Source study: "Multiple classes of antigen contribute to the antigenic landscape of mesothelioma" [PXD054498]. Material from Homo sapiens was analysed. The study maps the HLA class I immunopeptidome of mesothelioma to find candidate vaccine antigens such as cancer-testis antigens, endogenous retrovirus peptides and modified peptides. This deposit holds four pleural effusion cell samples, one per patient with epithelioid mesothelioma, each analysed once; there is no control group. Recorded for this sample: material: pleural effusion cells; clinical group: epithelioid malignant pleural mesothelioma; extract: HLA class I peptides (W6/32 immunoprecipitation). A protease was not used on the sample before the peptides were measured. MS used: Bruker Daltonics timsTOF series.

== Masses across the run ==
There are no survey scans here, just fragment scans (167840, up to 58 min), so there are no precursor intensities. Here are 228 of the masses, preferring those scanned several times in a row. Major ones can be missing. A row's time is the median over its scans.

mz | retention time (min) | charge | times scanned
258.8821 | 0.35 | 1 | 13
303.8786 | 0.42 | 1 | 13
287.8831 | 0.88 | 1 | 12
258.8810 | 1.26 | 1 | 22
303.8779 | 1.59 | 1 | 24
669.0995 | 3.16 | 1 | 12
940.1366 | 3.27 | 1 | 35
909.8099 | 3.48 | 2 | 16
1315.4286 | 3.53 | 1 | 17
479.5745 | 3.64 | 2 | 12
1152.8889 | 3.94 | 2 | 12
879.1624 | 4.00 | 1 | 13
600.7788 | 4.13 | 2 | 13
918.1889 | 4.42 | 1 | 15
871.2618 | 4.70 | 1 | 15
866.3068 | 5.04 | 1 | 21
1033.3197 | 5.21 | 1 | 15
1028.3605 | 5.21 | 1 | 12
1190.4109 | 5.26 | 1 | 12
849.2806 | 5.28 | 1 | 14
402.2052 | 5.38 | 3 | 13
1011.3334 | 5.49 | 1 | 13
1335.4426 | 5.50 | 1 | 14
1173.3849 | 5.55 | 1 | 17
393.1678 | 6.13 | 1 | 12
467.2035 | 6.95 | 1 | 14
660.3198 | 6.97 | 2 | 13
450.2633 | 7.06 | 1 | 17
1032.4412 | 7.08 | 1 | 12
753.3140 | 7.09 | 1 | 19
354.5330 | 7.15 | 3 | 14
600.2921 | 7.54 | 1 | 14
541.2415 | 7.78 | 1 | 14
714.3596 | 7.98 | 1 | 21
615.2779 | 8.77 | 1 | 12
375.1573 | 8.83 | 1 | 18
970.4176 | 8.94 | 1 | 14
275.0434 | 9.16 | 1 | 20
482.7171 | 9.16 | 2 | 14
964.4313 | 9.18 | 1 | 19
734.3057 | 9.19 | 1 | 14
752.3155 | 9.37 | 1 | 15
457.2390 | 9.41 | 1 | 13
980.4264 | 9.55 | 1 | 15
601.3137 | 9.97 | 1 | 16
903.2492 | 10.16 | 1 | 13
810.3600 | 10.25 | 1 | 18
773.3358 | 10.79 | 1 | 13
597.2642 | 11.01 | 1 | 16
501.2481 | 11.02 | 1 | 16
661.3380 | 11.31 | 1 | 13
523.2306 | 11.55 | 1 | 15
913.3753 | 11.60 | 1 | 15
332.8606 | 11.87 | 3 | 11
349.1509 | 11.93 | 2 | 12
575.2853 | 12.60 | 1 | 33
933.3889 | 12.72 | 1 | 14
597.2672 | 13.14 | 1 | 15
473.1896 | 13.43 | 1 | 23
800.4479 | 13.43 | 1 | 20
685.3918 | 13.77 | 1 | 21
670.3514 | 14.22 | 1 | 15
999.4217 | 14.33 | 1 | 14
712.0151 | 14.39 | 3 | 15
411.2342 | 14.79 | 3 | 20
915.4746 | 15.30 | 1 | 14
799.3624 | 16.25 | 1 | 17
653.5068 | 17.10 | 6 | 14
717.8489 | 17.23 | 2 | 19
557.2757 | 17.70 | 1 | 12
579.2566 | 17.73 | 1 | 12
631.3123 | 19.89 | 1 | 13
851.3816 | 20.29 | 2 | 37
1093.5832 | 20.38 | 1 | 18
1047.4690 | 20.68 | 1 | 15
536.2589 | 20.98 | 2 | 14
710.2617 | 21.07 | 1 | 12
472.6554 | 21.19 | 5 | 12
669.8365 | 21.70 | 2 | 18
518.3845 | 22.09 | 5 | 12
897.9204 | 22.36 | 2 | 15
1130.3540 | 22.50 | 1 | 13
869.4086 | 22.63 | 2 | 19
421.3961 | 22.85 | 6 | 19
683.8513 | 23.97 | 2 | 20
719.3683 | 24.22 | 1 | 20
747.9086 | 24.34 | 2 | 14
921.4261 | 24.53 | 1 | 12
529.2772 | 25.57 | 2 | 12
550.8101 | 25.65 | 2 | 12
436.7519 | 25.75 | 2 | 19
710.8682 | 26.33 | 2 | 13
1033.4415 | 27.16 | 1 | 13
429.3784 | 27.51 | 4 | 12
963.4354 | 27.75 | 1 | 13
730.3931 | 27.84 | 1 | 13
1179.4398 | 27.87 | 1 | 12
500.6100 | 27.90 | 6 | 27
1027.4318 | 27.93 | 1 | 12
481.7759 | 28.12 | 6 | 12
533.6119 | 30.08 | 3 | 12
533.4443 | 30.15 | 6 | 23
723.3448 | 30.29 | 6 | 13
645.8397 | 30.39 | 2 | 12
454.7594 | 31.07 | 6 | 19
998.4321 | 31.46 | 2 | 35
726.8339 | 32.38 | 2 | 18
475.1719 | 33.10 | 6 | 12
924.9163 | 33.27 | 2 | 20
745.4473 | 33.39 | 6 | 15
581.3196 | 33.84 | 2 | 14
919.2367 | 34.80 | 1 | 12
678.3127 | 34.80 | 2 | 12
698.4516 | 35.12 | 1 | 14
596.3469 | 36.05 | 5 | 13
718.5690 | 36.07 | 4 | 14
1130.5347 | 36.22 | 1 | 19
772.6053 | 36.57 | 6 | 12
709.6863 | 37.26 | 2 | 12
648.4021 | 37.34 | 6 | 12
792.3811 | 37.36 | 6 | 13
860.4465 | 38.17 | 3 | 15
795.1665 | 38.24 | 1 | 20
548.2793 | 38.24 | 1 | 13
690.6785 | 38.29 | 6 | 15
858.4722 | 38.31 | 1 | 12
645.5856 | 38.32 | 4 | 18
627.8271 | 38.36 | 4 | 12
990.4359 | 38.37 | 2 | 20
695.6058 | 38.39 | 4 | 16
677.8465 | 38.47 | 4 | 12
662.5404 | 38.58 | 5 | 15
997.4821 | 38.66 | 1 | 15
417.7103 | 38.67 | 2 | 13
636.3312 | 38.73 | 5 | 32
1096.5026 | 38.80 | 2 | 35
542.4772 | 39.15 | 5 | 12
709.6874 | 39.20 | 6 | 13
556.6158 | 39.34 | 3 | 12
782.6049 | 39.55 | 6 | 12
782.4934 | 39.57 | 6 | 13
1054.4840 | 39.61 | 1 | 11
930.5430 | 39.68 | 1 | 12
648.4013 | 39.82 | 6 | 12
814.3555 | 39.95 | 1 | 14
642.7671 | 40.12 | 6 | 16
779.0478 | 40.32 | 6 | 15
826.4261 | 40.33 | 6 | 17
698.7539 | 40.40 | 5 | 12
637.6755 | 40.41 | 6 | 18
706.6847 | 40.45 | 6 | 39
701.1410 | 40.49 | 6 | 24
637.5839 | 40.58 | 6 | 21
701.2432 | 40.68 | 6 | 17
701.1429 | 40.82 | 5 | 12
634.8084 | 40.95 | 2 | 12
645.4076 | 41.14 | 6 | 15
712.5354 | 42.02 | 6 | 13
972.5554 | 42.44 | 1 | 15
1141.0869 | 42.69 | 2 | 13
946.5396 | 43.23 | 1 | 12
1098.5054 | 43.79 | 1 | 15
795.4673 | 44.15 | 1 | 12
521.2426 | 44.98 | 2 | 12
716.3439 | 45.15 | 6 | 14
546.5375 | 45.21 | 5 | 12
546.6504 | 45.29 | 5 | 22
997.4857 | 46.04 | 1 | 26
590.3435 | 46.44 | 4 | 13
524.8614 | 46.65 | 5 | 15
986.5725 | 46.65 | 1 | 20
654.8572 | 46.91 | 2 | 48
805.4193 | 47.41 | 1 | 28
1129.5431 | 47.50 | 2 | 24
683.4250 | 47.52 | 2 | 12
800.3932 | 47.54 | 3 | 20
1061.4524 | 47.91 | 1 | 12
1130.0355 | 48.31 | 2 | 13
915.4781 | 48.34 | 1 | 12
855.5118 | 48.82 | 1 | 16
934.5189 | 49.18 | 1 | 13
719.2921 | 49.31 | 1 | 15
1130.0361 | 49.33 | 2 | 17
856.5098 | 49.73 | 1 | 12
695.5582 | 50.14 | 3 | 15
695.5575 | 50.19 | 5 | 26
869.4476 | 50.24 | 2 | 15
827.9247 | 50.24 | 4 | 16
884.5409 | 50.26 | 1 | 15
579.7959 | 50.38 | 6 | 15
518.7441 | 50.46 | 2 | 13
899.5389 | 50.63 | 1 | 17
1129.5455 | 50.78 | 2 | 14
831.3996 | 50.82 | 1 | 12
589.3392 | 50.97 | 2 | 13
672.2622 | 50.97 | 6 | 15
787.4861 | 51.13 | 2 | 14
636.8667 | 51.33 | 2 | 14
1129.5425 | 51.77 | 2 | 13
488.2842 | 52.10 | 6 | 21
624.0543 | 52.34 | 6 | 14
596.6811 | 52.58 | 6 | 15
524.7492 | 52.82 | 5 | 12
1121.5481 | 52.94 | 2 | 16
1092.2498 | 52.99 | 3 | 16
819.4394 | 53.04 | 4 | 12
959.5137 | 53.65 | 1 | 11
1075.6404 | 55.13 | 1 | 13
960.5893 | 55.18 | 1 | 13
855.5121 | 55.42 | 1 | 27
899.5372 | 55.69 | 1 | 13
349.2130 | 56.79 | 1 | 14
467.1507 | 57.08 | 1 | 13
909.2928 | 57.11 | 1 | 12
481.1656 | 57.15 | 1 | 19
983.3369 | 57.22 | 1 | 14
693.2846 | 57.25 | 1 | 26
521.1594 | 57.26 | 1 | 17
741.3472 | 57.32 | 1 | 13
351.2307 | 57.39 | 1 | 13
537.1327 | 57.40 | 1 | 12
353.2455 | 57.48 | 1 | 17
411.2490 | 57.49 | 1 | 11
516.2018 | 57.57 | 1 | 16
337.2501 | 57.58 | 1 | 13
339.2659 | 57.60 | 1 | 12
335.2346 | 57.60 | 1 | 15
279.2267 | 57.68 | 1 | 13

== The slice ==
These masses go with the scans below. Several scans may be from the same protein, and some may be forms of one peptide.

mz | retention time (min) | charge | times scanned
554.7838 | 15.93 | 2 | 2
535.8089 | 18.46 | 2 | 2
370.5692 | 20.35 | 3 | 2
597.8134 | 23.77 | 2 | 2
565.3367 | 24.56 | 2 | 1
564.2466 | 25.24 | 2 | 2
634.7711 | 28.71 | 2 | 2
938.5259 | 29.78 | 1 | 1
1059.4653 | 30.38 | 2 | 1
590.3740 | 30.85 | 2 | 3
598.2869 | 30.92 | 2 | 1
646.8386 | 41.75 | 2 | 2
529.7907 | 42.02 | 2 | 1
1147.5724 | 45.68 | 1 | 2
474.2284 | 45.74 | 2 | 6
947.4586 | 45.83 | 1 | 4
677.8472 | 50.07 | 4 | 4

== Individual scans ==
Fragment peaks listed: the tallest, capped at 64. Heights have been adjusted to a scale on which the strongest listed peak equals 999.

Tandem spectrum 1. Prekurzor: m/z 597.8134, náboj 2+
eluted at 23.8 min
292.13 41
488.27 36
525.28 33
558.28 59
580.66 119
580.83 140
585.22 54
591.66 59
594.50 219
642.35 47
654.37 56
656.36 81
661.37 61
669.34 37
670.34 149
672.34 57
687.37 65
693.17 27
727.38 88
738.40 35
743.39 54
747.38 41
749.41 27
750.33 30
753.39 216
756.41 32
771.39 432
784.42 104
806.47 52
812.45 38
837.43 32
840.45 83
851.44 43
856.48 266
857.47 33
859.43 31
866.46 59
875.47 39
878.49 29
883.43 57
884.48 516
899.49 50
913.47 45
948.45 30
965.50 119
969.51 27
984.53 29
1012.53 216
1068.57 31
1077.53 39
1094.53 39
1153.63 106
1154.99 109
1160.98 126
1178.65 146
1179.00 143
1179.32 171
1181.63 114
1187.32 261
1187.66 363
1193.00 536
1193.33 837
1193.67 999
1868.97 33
Interpreted peaks: none made
Best hit: none found

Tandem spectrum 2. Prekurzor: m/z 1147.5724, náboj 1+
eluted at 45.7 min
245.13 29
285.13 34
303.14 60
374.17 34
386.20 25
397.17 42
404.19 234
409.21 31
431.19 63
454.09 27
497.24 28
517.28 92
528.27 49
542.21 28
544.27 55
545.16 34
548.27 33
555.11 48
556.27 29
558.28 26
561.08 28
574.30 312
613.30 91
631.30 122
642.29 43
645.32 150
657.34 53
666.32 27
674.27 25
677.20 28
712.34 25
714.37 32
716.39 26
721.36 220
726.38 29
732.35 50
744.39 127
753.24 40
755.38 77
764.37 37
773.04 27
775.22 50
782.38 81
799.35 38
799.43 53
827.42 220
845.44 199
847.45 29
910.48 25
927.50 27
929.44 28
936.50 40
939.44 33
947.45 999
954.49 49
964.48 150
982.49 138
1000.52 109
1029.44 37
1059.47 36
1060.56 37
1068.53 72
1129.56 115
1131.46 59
Interpreted peaks: 303.14 [y2+], 404.19 [y3+], 517.28 [y4+], 721.36 [y6+], 947.45 [y8+], 1060.56 [y9+], 574.30 [b5+], 631.30 [b6+], 744.39 [b7+], 845.44 [b8+], 982.49 [b9+], 929.44 [y8-H2O+], 556.27 [b5-H2O+], 613.30 [b6-H2O+], 726.38 [b7-H2O+], 827.42 [b8-H2O+], 964.48 [b9-H2O+], 716.39 [a7+], 954.49 [a9+], 1129.56 [parent-H2O+], 374.17 [int. PEF], 431.19 [int. PEFG], 544.27 [int. PEFGI], 645.32 [int. PEFGIT]
Best hit: SLPEFGITHF (99%)
Source protein: Fermitin family homolog 2 (FERMT2, Q96AC1)

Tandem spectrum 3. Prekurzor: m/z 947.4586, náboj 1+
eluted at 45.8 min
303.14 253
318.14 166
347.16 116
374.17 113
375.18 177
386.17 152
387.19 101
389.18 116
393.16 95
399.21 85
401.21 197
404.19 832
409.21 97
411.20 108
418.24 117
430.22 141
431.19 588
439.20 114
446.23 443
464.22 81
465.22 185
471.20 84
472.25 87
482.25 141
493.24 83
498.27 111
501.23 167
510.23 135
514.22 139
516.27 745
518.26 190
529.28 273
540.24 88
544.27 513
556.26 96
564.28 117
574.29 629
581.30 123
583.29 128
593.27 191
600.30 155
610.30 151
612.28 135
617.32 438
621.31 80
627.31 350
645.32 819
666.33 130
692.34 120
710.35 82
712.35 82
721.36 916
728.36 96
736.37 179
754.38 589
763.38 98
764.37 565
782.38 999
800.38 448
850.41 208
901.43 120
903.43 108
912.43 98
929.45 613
Compared with scan 2, this peptide measures about 200.11 Da lighter. The peaks in common include that scan's y2+, y3+ and y6+. Moved by the same mass: scan 2's b6+ to 431.19 (b4+ here), b7+ to 544.27 (b5+ here), b8+ to 645.32 (b6+ here), b9+ to 782.38 (b7+ here).
Interpreted peaks: 303.14 [y2+], 404.19 [y3+], 574.29 [y5+], 721.36 [y6+], 850.41 [y7+], 374.17 [b3+], 431.19 [b4+], 544.27 [b5+], 645.32 [b6+], 782.38 [b7+], 386.17 [y3-H2O+], 627.31 [b6-H2O+], 764.37 [b7-H2O+], 516.27 [a5+], 617.32 [a6+], 754.38 [a7+], 929.45 [parent-H2O+], 409.21 [int. GITH]
Best hit: PEFGITHF (99%)
Source protein: Fermitin family homolog 2 (FERMT2, Q96AC1)

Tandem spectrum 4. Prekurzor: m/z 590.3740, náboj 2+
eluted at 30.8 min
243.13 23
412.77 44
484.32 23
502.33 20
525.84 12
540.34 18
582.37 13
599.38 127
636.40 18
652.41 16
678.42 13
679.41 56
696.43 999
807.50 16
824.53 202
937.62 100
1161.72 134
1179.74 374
Interpreted peaks: 502.33 [y4+], 599.38 [y5+], 696.43 [y6+], 824.53 [y7+], 412.77 [y7++], 937.62 [y8+], 243.13 [b2+], 484.32 [b4+], 678.42 [b6+], 582.37 [y5-NH3+], 679.41 [y6-NH3+], 807.50 [y7-NH3+], 1179.74 [parent+]
Best hit: ELIKPPTILR (99%)
Source protein: AP-3 complex subunit mu-1 (AP3M1, Q9Y2T2) (or a close relative)

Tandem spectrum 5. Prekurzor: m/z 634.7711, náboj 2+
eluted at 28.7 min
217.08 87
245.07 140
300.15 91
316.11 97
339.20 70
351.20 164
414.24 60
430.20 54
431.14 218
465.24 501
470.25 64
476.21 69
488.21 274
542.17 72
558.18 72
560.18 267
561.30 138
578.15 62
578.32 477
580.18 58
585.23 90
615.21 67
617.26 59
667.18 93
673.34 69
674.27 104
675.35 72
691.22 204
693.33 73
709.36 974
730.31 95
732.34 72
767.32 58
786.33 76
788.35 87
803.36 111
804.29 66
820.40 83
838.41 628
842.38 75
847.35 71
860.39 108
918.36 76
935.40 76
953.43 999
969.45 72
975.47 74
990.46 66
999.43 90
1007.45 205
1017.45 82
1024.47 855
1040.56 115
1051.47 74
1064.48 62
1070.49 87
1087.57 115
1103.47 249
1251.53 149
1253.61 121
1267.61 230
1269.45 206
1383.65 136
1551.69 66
Interpreted peaks: 351.20 [y3+], 465.24 [y4+], 578.32 [y5+], 709.36 [y6+], 838.41 [y7+], 953.43 [y8+], 1024.47 [y9+], 245.07 [b2+], 316.11 [b3+], 431.14 [b4+], 560.18 [b5+], 691.22 [b6+], 804.29 [b7+], 918.36 [b8+], 1103.47 [b10+], 561.30 [y5-NH3+], 820.40 [y7-H2O+], 935.40 [y8-H2O+], 1007.45 [y9-NH3+], 542.17 [b5-H2O+], 217.08 [a2+], 488.21 [int. EMLN]
Best hit: DEADEMLNKGF (99%)
Source protein: Eukaryotic initiation factor 4A-III (EIF4A3, P38919)

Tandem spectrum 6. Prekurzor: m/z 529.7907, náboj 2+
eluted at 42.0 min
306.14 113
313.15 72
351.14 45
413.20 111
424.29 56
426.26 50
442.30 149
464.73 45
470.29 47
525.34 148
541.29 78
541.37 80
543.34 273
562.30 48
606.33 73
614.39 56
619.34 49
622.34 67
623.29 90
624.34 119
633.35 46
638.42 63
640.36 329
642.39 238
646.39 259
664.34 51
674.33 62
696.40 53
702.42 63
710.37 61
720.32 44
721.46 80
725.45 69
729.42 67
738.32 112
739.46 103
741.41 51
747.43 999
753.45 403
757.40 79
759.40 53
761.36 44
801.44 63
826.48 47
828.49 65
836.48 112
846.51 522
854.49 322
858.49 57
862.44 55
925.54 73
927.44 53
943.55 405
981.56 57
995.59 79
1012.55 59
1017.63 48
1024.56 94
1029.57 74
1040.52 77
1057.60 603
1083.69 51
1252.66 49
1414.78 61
Interpreted peaks: 306.14 [y2+], 646.39 [y5+], 747.43 [y6+], 846.51 [y7+], 943.55 [y8+], 413.20 [b4+], 541.29 [b5+], 640.36 [b6+], 753.45 [b7+], 854.49 [b8+], 729.42 [y6-H2O+], 828.49 [y7-H2O+], 925.54 [y8-H2O+], 622.34 [b6-H2O+], 836.48 [b8-H2O+], 725.45 [a7+], 426.26 [int. PVTK], 442.30 [int. TKVL], 525.34 [int. PVTKV], 638.42 [int. PVTKVL]
Best hit: DPVTKVLTW (99%)
Source protein: AP-3 complex subunit mu-1 (AP3M1, Q9Y2T2)

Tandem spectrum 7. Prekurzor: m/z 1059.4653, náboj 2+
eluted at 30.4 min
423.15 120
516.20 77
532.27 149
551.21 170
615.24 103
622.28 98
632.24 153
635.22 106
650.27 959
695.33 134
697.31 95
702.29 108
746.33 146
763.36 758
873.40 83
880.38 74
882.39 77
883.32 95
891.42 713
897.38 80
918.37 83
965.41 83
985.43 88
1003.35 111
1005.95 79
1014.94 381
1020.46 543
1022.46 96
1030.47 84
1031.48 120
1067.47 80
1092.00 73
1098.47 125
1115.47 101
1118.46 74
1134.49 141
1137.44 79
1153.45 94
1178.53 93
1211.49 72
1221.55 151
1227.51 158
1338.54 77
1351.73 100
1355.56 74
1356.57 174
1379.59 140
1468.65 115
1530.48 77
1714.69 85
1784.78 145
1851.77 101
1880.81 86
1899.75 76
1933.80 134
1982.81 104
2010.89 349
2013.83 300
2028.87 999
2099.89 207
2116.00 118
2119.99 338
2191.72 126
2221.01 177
Interpreted peaks: 532.27 [y5+], 695.33 [y6+], 897.38 [y8+], 1098.47 [y10+], 1227.51 [y11+], 1355.56 [y12+], 1468.65 [y13+], 423.15 [b4+], 551.21 [b5+], 650.27 [b6+], 763.36 [b7+], 891.42 [b8+], 1020.46 [b9+], 1134.49 [b10+], 1221.55 [b11+], 1714.69 [b15+], 2028.87 [b18+], 880.38 [y8-NH3+], 1338.54 [y12-NH3+], 2013.83 [y18-NH3+], 746.33 [b7-NH3+], 873.40 [b8-H2O+], 2010.89 [b18-H2O+], 622.28 [a6+]
Best hit: SGYDQVLQENSSDYQSNLA (99%)
Source protein: Heterogeneous nuclear ribonucleoprotein H2 (HNRNPH2, P55795)

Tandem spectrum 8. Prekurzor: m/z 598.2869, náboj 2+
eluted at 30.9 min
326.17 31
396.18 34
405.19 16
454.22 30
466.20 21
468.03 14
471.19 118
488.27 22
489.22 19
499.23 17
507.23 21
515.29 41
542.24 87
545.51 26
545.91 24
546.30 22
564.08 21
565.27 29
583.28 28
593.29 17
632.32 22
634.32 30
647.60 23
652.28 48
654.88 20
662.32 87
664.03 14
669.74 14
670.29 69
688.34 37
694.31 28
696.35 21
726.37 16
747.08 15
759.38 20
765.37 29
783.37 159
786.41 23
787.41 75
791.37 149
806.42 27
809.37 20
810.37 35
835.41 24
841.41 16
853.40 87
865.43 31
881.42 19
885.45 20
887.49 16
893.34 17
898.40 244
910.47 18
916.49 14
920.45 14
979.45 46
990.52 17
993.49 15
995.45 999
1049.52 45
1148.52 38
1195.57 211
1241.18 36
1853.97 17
Interpreted peaks: 471.19 [y3+], 542.24 [y4+], 670.29 [y5+], 783.37 [y6+], 898.40 [y7+], 995.45 [y8+], 652.28 [y5-H2O+], 765.37 [y6-H2O+], 489.22 [y8-H2O++], 1195.57 [parent+], 326.17 [int. IPD], 454.22 [int. PDIQ], 466.20 [int. QAHE], 662.32 [int. PDIQAH]
Best hit: SIPDIQAHEW (99%)
Source protein: Glutamate--cysteine ligase regulatory subunit (GCLM, P48507)

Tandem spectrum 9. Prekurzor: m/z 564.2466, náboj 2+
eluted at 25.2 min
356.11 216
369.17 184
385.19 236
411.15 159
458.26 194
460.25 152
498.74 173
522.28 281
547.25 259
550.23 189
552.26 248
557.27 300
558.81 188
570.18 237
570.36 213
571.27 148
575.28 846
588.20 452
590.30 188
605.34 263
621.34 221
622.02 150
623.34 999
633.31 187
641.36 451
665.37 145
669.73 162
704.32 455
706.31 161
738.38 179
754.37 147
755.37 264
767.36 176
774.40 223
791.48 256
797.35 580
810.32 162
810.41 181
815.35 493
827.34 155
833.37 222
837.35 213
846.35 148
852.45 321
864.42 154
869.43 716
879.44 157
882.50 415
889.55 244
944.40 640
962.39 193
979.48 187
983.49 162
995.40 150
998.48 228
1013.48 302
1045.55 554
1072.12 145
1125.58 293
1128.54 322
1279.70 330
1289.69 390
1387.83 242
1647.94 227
Interpreted peaks: 522.28 [y4+], 623.34 [y5+], 754.37 [y6+], 869.43 [y7+], 998.48 [y8+], 833.37 [b7+], 962.39 [b8+], 605.34 [y5-H2O+], 369.17 [y6-NH3++], 356.11 [b3-H2O+], 588.20 [b5-H2O+], 815.35 [b7-H2O+], 944.40 [b8-H2O+], 458.26 [int. TKVE], 460.25 [int. MTKV]
Best hit: EEDMTKVEF (99%)
Source protein: Eukaryotic initiation factor 4A-III (EIF4A3, P38919)

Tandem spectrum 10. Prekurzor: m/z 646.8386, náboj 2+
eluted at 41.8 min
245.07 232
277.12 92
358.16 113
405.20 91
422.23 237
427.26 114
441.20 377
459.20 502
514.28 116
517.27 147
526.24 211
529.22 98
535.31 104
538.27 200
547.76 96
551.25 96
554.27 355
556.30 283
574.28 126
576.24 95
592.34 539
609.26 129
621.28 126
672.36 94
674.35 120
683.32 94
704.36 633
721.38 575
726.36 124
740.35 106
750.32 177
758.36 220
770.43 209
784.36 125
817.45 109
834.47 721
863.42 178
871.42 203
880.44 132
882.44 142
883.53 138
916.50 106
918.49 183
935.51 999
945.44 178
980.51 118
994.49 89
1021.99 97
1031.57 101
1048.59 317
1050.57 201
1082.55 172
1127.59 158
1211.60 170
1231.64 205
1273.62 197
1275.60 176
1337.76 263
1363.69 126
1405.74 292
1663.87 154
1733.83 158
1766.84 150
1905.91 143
Interpreted peaks: 422.23 [y3+], 535.31 [y4+], 592.34 [y5+], 721.38 [y6+], 834.47 [y7+], 935.51 [y8+], 1048.59 [y9+], 245.07 [b2+], 358.16 [b3+], 459.20 [b4+], 758.36 [b7+], 871.42 [b8+], 1127.59 [b10+], 277.12 [y2-NH3+], 405.20 [y3-NH3+], 704.36 [y6-NH3+], 817.45 [y7-NH3+], 918.49 [y8-NH3+], 1031.57 [y9-NH3+], 441.20 [b4-H2O+], 554.27 [b5-H2O+], 683.32 [b6-H2O+], 740.35 [b7-H2O+], 427.26 [int. GIKQ]
Best hit: DELTLEGIKQF (99%)
Source protein: Eukaryotic initiation factor 4A-III (EIF4A3, P38919)

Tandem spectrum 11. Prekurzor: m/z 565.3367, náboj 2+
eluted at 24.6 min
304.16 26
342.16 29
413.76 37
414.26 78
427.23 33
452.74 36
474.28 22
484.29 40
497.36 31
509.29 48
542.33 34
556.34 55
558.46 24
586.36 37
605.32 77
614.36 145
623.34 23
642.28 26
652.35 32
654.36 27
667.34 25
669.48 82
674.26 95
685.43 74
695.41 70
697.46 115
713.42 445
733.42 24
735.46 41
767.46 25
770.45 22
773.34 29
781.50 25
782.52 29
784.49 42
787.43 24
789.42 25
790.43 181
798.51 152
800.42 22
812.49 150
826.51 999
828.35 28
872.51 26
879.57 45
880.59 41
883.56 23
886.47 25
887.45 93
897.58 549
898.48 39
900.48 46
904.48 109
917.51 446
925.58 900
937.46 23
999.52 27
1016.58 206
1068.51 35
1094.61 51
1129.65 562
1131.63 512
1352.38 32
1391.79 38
Interpreted peaks: 304.16 [y2+], 789.42 [y6+], 917.51 [y7+], 1016.58 [y8+], 697.46 [b6+], 826.51 [b7+], 413.76 [b7++], 925.58 [b8+], 900.48 [y7-NH3+], 669.48 [a6+], 798.51 [a7+], 897.58 [a8+], 556.34 [parent-H2O++], 1129.65 [parent+]
Best hit: IVKRSLEVW (99%)
Source protein: DNA repair protein complementing XP-A cells (XPA, P23025)

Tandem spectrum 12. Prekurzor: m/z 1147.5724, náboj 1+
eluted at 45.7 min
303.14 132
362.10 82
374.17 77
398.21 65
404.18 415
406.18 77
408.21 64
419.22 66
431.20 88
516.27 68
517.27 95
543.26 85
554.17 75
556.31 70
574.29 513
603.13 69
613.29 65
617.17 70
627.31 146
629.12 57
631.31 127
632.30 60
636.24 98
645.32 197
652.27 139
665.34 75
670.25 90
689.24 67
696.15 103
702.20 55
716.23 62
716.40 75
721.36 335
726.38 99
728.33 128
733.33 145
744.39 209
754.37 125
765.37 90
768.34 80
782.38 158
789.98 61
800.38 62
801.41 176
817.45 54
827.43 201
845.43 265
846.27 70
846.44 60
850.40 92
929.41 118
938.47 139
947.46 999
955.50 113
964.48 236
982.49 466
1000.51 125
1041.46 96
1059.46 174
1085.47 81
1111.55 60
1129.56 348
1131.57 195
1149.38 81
Same precursor as scan 2 and at about the same time. The peaks in common include that scan's b6+, b7+, b8+, b9+, y2+, y3+, y6+ and y8+.
Interpreted peaks: 303.14 [y2+], 404.18 [y3+], 517.27 [y4+], 721.36 [y6+], 850.40 [y7+], 947.46 [y8+], 574.29 [b5+], 631.31 [b6+], 744.39 [b7+], 845.43 [b8+], 982.49 [b9+], 929.41 [y8-H2O+], 613.29 [b6-H2O+], 726.38 [b7-H2O+], 827.43 [b8-H2O+], 964.48 [b9-H2O+], 716.40 [a7+], 817.45 [a8+], 1129.56 [parent-H2O+], 374.17 [int. PEF], 645.32 [int. PEFGIT], 632.30 [b6+ 13C], 846.44 [b8+ 13C]
Best hit: SLPEFGITHF (99%)
Source protein: Fermitin family homolog 2 (FERMT2, Q96AC1)

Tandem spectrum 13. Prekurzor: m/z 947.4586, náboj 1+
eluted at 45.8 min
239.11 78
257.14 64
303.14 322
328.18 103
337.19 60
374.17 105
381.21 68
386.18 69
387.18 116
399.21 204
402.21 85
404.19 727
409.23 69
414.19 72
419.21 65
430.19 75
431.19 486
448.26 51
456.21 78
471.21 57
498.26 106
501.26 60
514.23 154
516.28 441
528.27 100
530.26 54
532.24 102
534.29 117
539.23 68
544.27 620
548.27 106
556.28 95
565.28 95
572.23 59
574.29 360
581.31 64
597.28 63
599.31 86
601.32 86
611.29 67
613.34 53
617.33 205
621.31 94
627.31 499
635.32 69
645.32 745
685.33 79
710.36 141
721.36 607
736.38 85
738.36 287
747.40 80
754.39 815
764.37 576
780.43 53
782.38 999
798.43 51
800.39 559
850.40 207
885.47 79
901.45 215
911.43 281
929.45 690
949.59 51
The same precursor as scan 3 and at about the same time. The peaks in common include that scan's b5+, b6+, b7+, y2+, y3+, y5+, y6+ and y7+.
Interpreted peaks: 303.14 [y2+], 404.19 [y3+], 574.29 [y5+], 721.36 [y6+], 850.40 [y7+], 374.17 [b3+], 431.19 [b4+], 544.27 [b5+], 645.32 [b6+], 782.38 [b7+], 386.18 [y3-H2O+], 556.28 [y5-H2O+], 627.31 [b6-H2O+], 764.37 [b7-H2O+], 516.28 [a5+], 617.33 [a6+], 754.39 [a7+], 929.45 [parent-H2O+], 239.11 [int. TH]
Best hit: PEFGITHF (99%)
Source protein: Fermitin family homolog 2 (FERMT2, Q96AC1)

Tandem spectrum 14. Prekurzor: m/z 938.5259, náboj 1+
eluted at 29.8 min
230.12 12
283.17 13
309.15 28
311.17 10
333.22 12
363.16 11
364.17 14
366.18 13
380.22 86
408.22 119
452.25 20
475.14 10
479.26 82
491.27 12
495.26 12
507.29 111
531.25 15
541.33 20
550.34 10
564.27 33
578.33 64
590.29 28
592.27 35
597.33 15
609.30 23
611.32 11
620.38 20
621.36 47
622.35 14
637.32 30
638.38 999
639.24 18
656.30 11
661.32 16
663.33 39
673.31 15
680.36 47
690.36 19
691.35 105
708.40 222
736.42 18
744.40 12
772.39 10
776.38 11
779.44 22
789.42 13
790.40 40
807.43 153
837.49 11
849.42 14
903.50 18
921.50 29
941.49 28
Interpreted peaks: 541.33 [y5+], 638.38 [y6+], 837.49 [y8+], 230.12 [b2+], 495.26 [b5+], 609.30 [b6+], 807.43 [b8+], 621.36 [y6-NH3+], 592.27 [b6-NH3+], 690.36 [b7-H2O+], 691.35 [b7-NH3+], 789.42 [b8-H2O+], 790.40 [b8-NH3+], 779.44 [a8+], 921.50 [parent-NH3+], 309.15 [int. PPN], 311.17 [int. PNV], 408.22 [int. PPNV], 507.29 [int. PPNVV], 622.35 [y6-NH3+ 13C]
Best hit: TQAPPNVVL (99%)
Source protein: Protein DENND6B (DENND6B, Q8NEG7)

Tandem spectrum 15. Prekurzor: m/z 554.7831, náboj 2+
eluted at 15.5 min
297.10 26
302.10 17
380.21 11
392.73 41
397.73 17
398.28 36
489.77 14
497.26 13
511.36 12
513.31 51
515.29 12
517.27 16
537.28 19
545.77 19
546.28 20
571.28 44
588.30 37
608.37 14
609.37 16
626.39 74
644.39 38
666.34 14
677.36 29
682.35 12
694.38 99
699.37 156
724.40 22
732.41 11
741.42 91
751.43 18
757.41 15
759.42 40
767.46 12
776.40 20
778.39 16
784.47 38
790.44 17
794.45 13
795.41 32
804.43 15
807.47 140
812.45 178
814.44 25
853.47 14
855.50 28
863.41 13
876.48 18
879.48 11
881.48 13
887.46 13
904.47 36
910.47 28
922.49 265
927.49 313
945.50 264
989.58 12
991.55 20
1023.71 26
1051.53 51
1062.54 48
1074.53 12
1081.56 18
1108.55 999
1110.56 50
Interpreted peaks: 297.10 [y2+], 694.38 [y5+], 807.47 [y6+], 922.49 [y7+], 1051.53 [y8+], 302.10 [b3+], 571.28 [b5+], 699.37 [b6+], 812.45 [b7+], 927.49 [b8+], 677.36 [y5-NH3+], 790.44 [y6-NH3+], 904.47 [y7-H2O+], 517.27 [y8-H2O++], 682.35 [b6-NH3+], 794.45 [b7-H2O+], 397.73 [b7-H2O++], 784.47 [a7+], 545.77 [parent-H2O++], 1108.55 [parent+], 398.28 [int. IRK], 511.36 [int. IRKL], 513.31 [int. DIRK], 546.28 [parent-H2O++ 13C]
Best hit: GEDIRKLDY (99%)
Source protein: Eukaryotic initiation factor 4A-III (EIF4A3, P38919)

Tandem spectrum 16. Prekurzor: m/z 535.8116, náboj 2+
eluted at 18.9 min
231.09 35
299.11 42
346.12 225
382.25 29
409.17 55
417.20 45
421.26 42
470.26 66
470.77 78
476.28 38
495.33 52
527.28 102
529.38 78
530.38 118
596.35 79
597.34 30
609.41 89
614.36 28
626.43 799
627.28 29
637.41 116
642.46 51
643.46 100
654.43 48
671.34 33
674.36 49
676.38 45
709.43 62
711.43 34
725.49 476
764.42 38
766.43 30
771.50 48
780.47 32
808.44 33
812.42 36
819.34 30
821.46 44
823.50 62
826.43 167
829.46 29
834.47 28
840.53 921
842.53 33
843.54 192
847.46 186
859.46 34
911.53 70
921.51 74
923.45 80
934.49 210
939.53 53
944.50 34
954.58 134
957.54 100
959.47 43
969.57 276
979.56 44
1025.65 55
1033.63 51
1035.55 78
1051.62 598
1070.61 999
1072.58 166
Interpreted peaks: 529.38 [y4+], 626.43 [y5+], 725.49 [y6+], 840.53 [y7+], 969.57 [y8+], 231.09 [b2+], 346.12 [b3+], 826.43 [b7+], 939.53 [b8+], 470.26 [b8++], 609.41 [y5-NH3+], 823.50 [y7-NH3+], 476.28 [y8-H2O++], 808.44 [b7-H2O+], 921.51 [b8-H2O+], 911.53 [a8+], 527.28 [parent-NH3++], 1070.61 [parent+], 382.25 [int. PRK], 495.33 [int. PRKL], 470.77 [b8++ 13C]
Best hit: TEDVPRKLL (99%)
Source protein: Large ribosomal subunit protein eL6 (RPL6, Q02878)

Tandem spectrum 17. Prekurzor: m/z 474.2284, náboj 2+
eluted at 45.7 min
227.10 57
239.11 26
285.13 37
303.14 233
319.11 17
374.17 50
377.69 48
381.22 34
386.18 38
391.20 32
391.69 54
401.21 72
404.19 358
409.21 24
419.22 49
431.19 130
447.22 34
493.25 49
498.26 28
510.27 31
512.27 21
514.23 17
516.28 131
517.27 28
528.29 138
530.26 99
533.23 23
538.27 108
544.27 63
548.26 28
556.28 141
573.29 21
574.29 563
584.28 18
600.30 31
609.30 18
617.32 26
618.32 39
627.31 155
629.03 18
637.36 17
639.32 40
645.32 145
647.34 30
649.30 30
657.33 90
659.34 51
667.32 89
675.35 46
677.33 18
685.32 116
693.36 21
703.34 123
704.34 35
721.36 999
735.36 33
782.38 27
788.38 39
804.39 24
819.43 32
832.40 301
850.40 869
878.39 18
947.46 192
Same neutral mass as scan 3, at another charge and at about the same time. Recurring here: scan 3's b5+, b6+, b7+, y2+, y3+, y5+, y6+ and y7+.
Interpreted peaks: 303.14 [y2+], 404.19 [y3+], 517.27 [y4+], 574.29 [y5+], 721.36 [y6+], 850.40 [y7+], 227.10 [b2+], 374.17 [b3+], 431.19 [b4+], 544.27 [b5+], 645.32 [b6+], 782.38 [b7+], 391.69 [b7++], 285.13 [y2-H2O+], 386.18 [y3-H2O+], 556.28 [y5-H2O+], 703.34 [y6-H2O+], 832.40 [y7-H2O+], 627.31 [b6-H2O+], 516.28 [a5+], 617.32 [a6+], 947.46 [parent+], 239.11 [int. TH], 419.22 [int. FGIT], 447.22 [int. EFGI]
Best hit: PEFGITHF (99%)
Source protein: Fermitin family homolog 2 (FERMT2, Q96AC1)

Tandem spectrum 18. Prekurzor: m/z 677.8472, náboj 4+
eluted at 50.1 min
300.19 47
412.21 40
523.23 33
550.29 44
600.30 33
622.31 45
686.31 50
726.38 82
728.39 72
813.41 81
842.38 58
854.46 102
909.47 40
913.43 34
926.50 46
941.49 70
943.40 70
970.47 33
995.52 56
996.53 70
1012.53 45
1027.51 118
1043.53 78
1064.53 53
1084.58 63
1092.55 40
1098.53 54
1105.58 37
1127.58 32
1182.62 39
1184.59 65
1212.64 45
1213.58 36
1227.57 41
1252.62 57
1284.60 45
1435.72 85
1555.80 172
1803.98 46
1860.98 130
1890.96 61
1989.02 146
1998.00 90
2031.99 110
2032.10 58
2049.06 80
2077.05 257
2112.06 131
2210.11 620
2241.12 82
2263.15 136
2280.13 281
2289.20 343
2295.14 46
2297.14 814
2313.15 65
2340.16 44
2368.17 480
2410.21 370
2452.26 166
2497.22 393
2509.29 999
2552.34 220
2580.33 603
Interpreted peaks: none made
Best hit: unknown

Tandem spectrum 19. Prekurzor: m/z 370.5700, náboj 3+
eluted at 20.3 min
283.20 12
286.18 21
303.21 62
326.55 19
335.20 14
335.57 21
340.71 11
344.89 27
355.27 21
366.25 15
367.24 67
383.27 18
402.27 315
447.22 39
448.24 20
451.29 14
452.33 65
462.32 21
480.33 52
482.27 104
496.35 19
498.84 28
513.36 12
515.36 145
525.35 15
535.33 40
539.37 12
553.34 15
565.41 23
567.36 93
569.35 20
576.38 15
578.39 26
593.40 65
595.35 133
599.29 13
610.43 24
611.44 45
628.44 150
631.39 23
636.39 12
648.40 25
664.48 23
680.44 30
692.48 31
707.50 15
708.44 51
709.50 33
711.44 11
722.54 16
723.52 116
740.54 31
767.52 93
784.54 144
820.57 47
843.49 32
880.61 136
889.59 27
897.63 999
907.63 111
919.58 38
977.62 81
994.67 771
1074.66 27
Interpreted peaks: 303.21 [y2+], 402.27 [y3+], 515.36 [y4+], 628.44 [y5+], 784.54 [y6+], 897.63 [y7+], 994.67 [y8+], 482.27 [b4+], 595.35 [b5+], 708.44 [b6+], 286.18 [y2-NH3+], 767.52 [y6-NH3+], 880.61 [y7-NH3+], 567.36 [a5+], 680.44 [a6+], 367.24 [int. PIR], 383.27 [int. IRI], 480.33 [int. PIRI], 496.35 [int. IRIL], 692.48 [int. PIRILV]
Best hit: DPIRILVKR (90%)
Source protein: Eukaryotic initiation factor 4A-III (EIF4A3, P38919)

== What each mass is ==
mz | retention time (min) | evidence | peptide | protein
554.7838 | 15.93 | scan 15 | GEDIRKLDY | EIF4A3
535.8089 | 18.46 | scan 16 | TEDVPRKLL | RPL6
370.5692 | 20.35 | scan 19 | DPIRILVKR | EIF4A3
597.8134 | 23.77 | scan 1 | unknown | -
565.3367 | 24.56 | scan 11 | IVKRSLEVW | XPA
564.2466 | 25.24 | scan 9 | EEDMTKVEF | EIF4A3
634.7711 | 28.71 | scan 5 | DEADEMLNKGF | EIF4A3
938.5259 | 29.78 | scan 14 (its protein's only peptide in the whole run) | TQAPPNVVL | DENND6B (rests on one peptide)
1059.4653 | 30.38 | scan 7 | SGYDQVLQENSSDYQSNLA | HNRNPH2
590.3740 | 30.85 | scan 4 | ELIKPPTILR | AP3M1 (or a close relative)
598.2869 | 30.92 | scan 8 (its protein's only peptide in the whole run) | SIPDIQAHEW | GCLM (rests on one peptide)
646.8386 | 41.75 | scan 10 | DELTLEGIKQF | EIF4A3
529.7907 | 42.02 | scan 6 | DPVTKVLTW | AP3M1
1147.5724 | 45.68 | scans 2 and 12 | SLPEFGITHF | FERMT2
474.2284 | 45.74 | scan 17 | PEFGITHF | FERMT2
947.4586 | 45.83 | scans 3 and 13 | PEFGITHF | FERMT2
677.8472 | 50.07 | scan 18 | unknown | -

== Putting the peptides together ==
- Scans 2, 3, 12, 13 and 17: 2 peptides of Fermitin family homolog 2 (FERMT2, Q96AC1). These scans cover residues 564-573 of its 680 residues.
- Scans 4 and 6: 2 peptides of AP-3 complex subunit mu-1 (AP3M1, Q9Y2T2). These scans cover residues 132-141 and 333-341 of its 418 residues. 1 of the peptides could also come from a close relative.
- Scans 5, 9, 10, 15 and 19: 5 peptides of Eukaryotic initiation factor 4A-III (EIF4A3, P38919). These scans cover residues 20-28, 147-155, 187-197 and 235-254 of its 411 residues.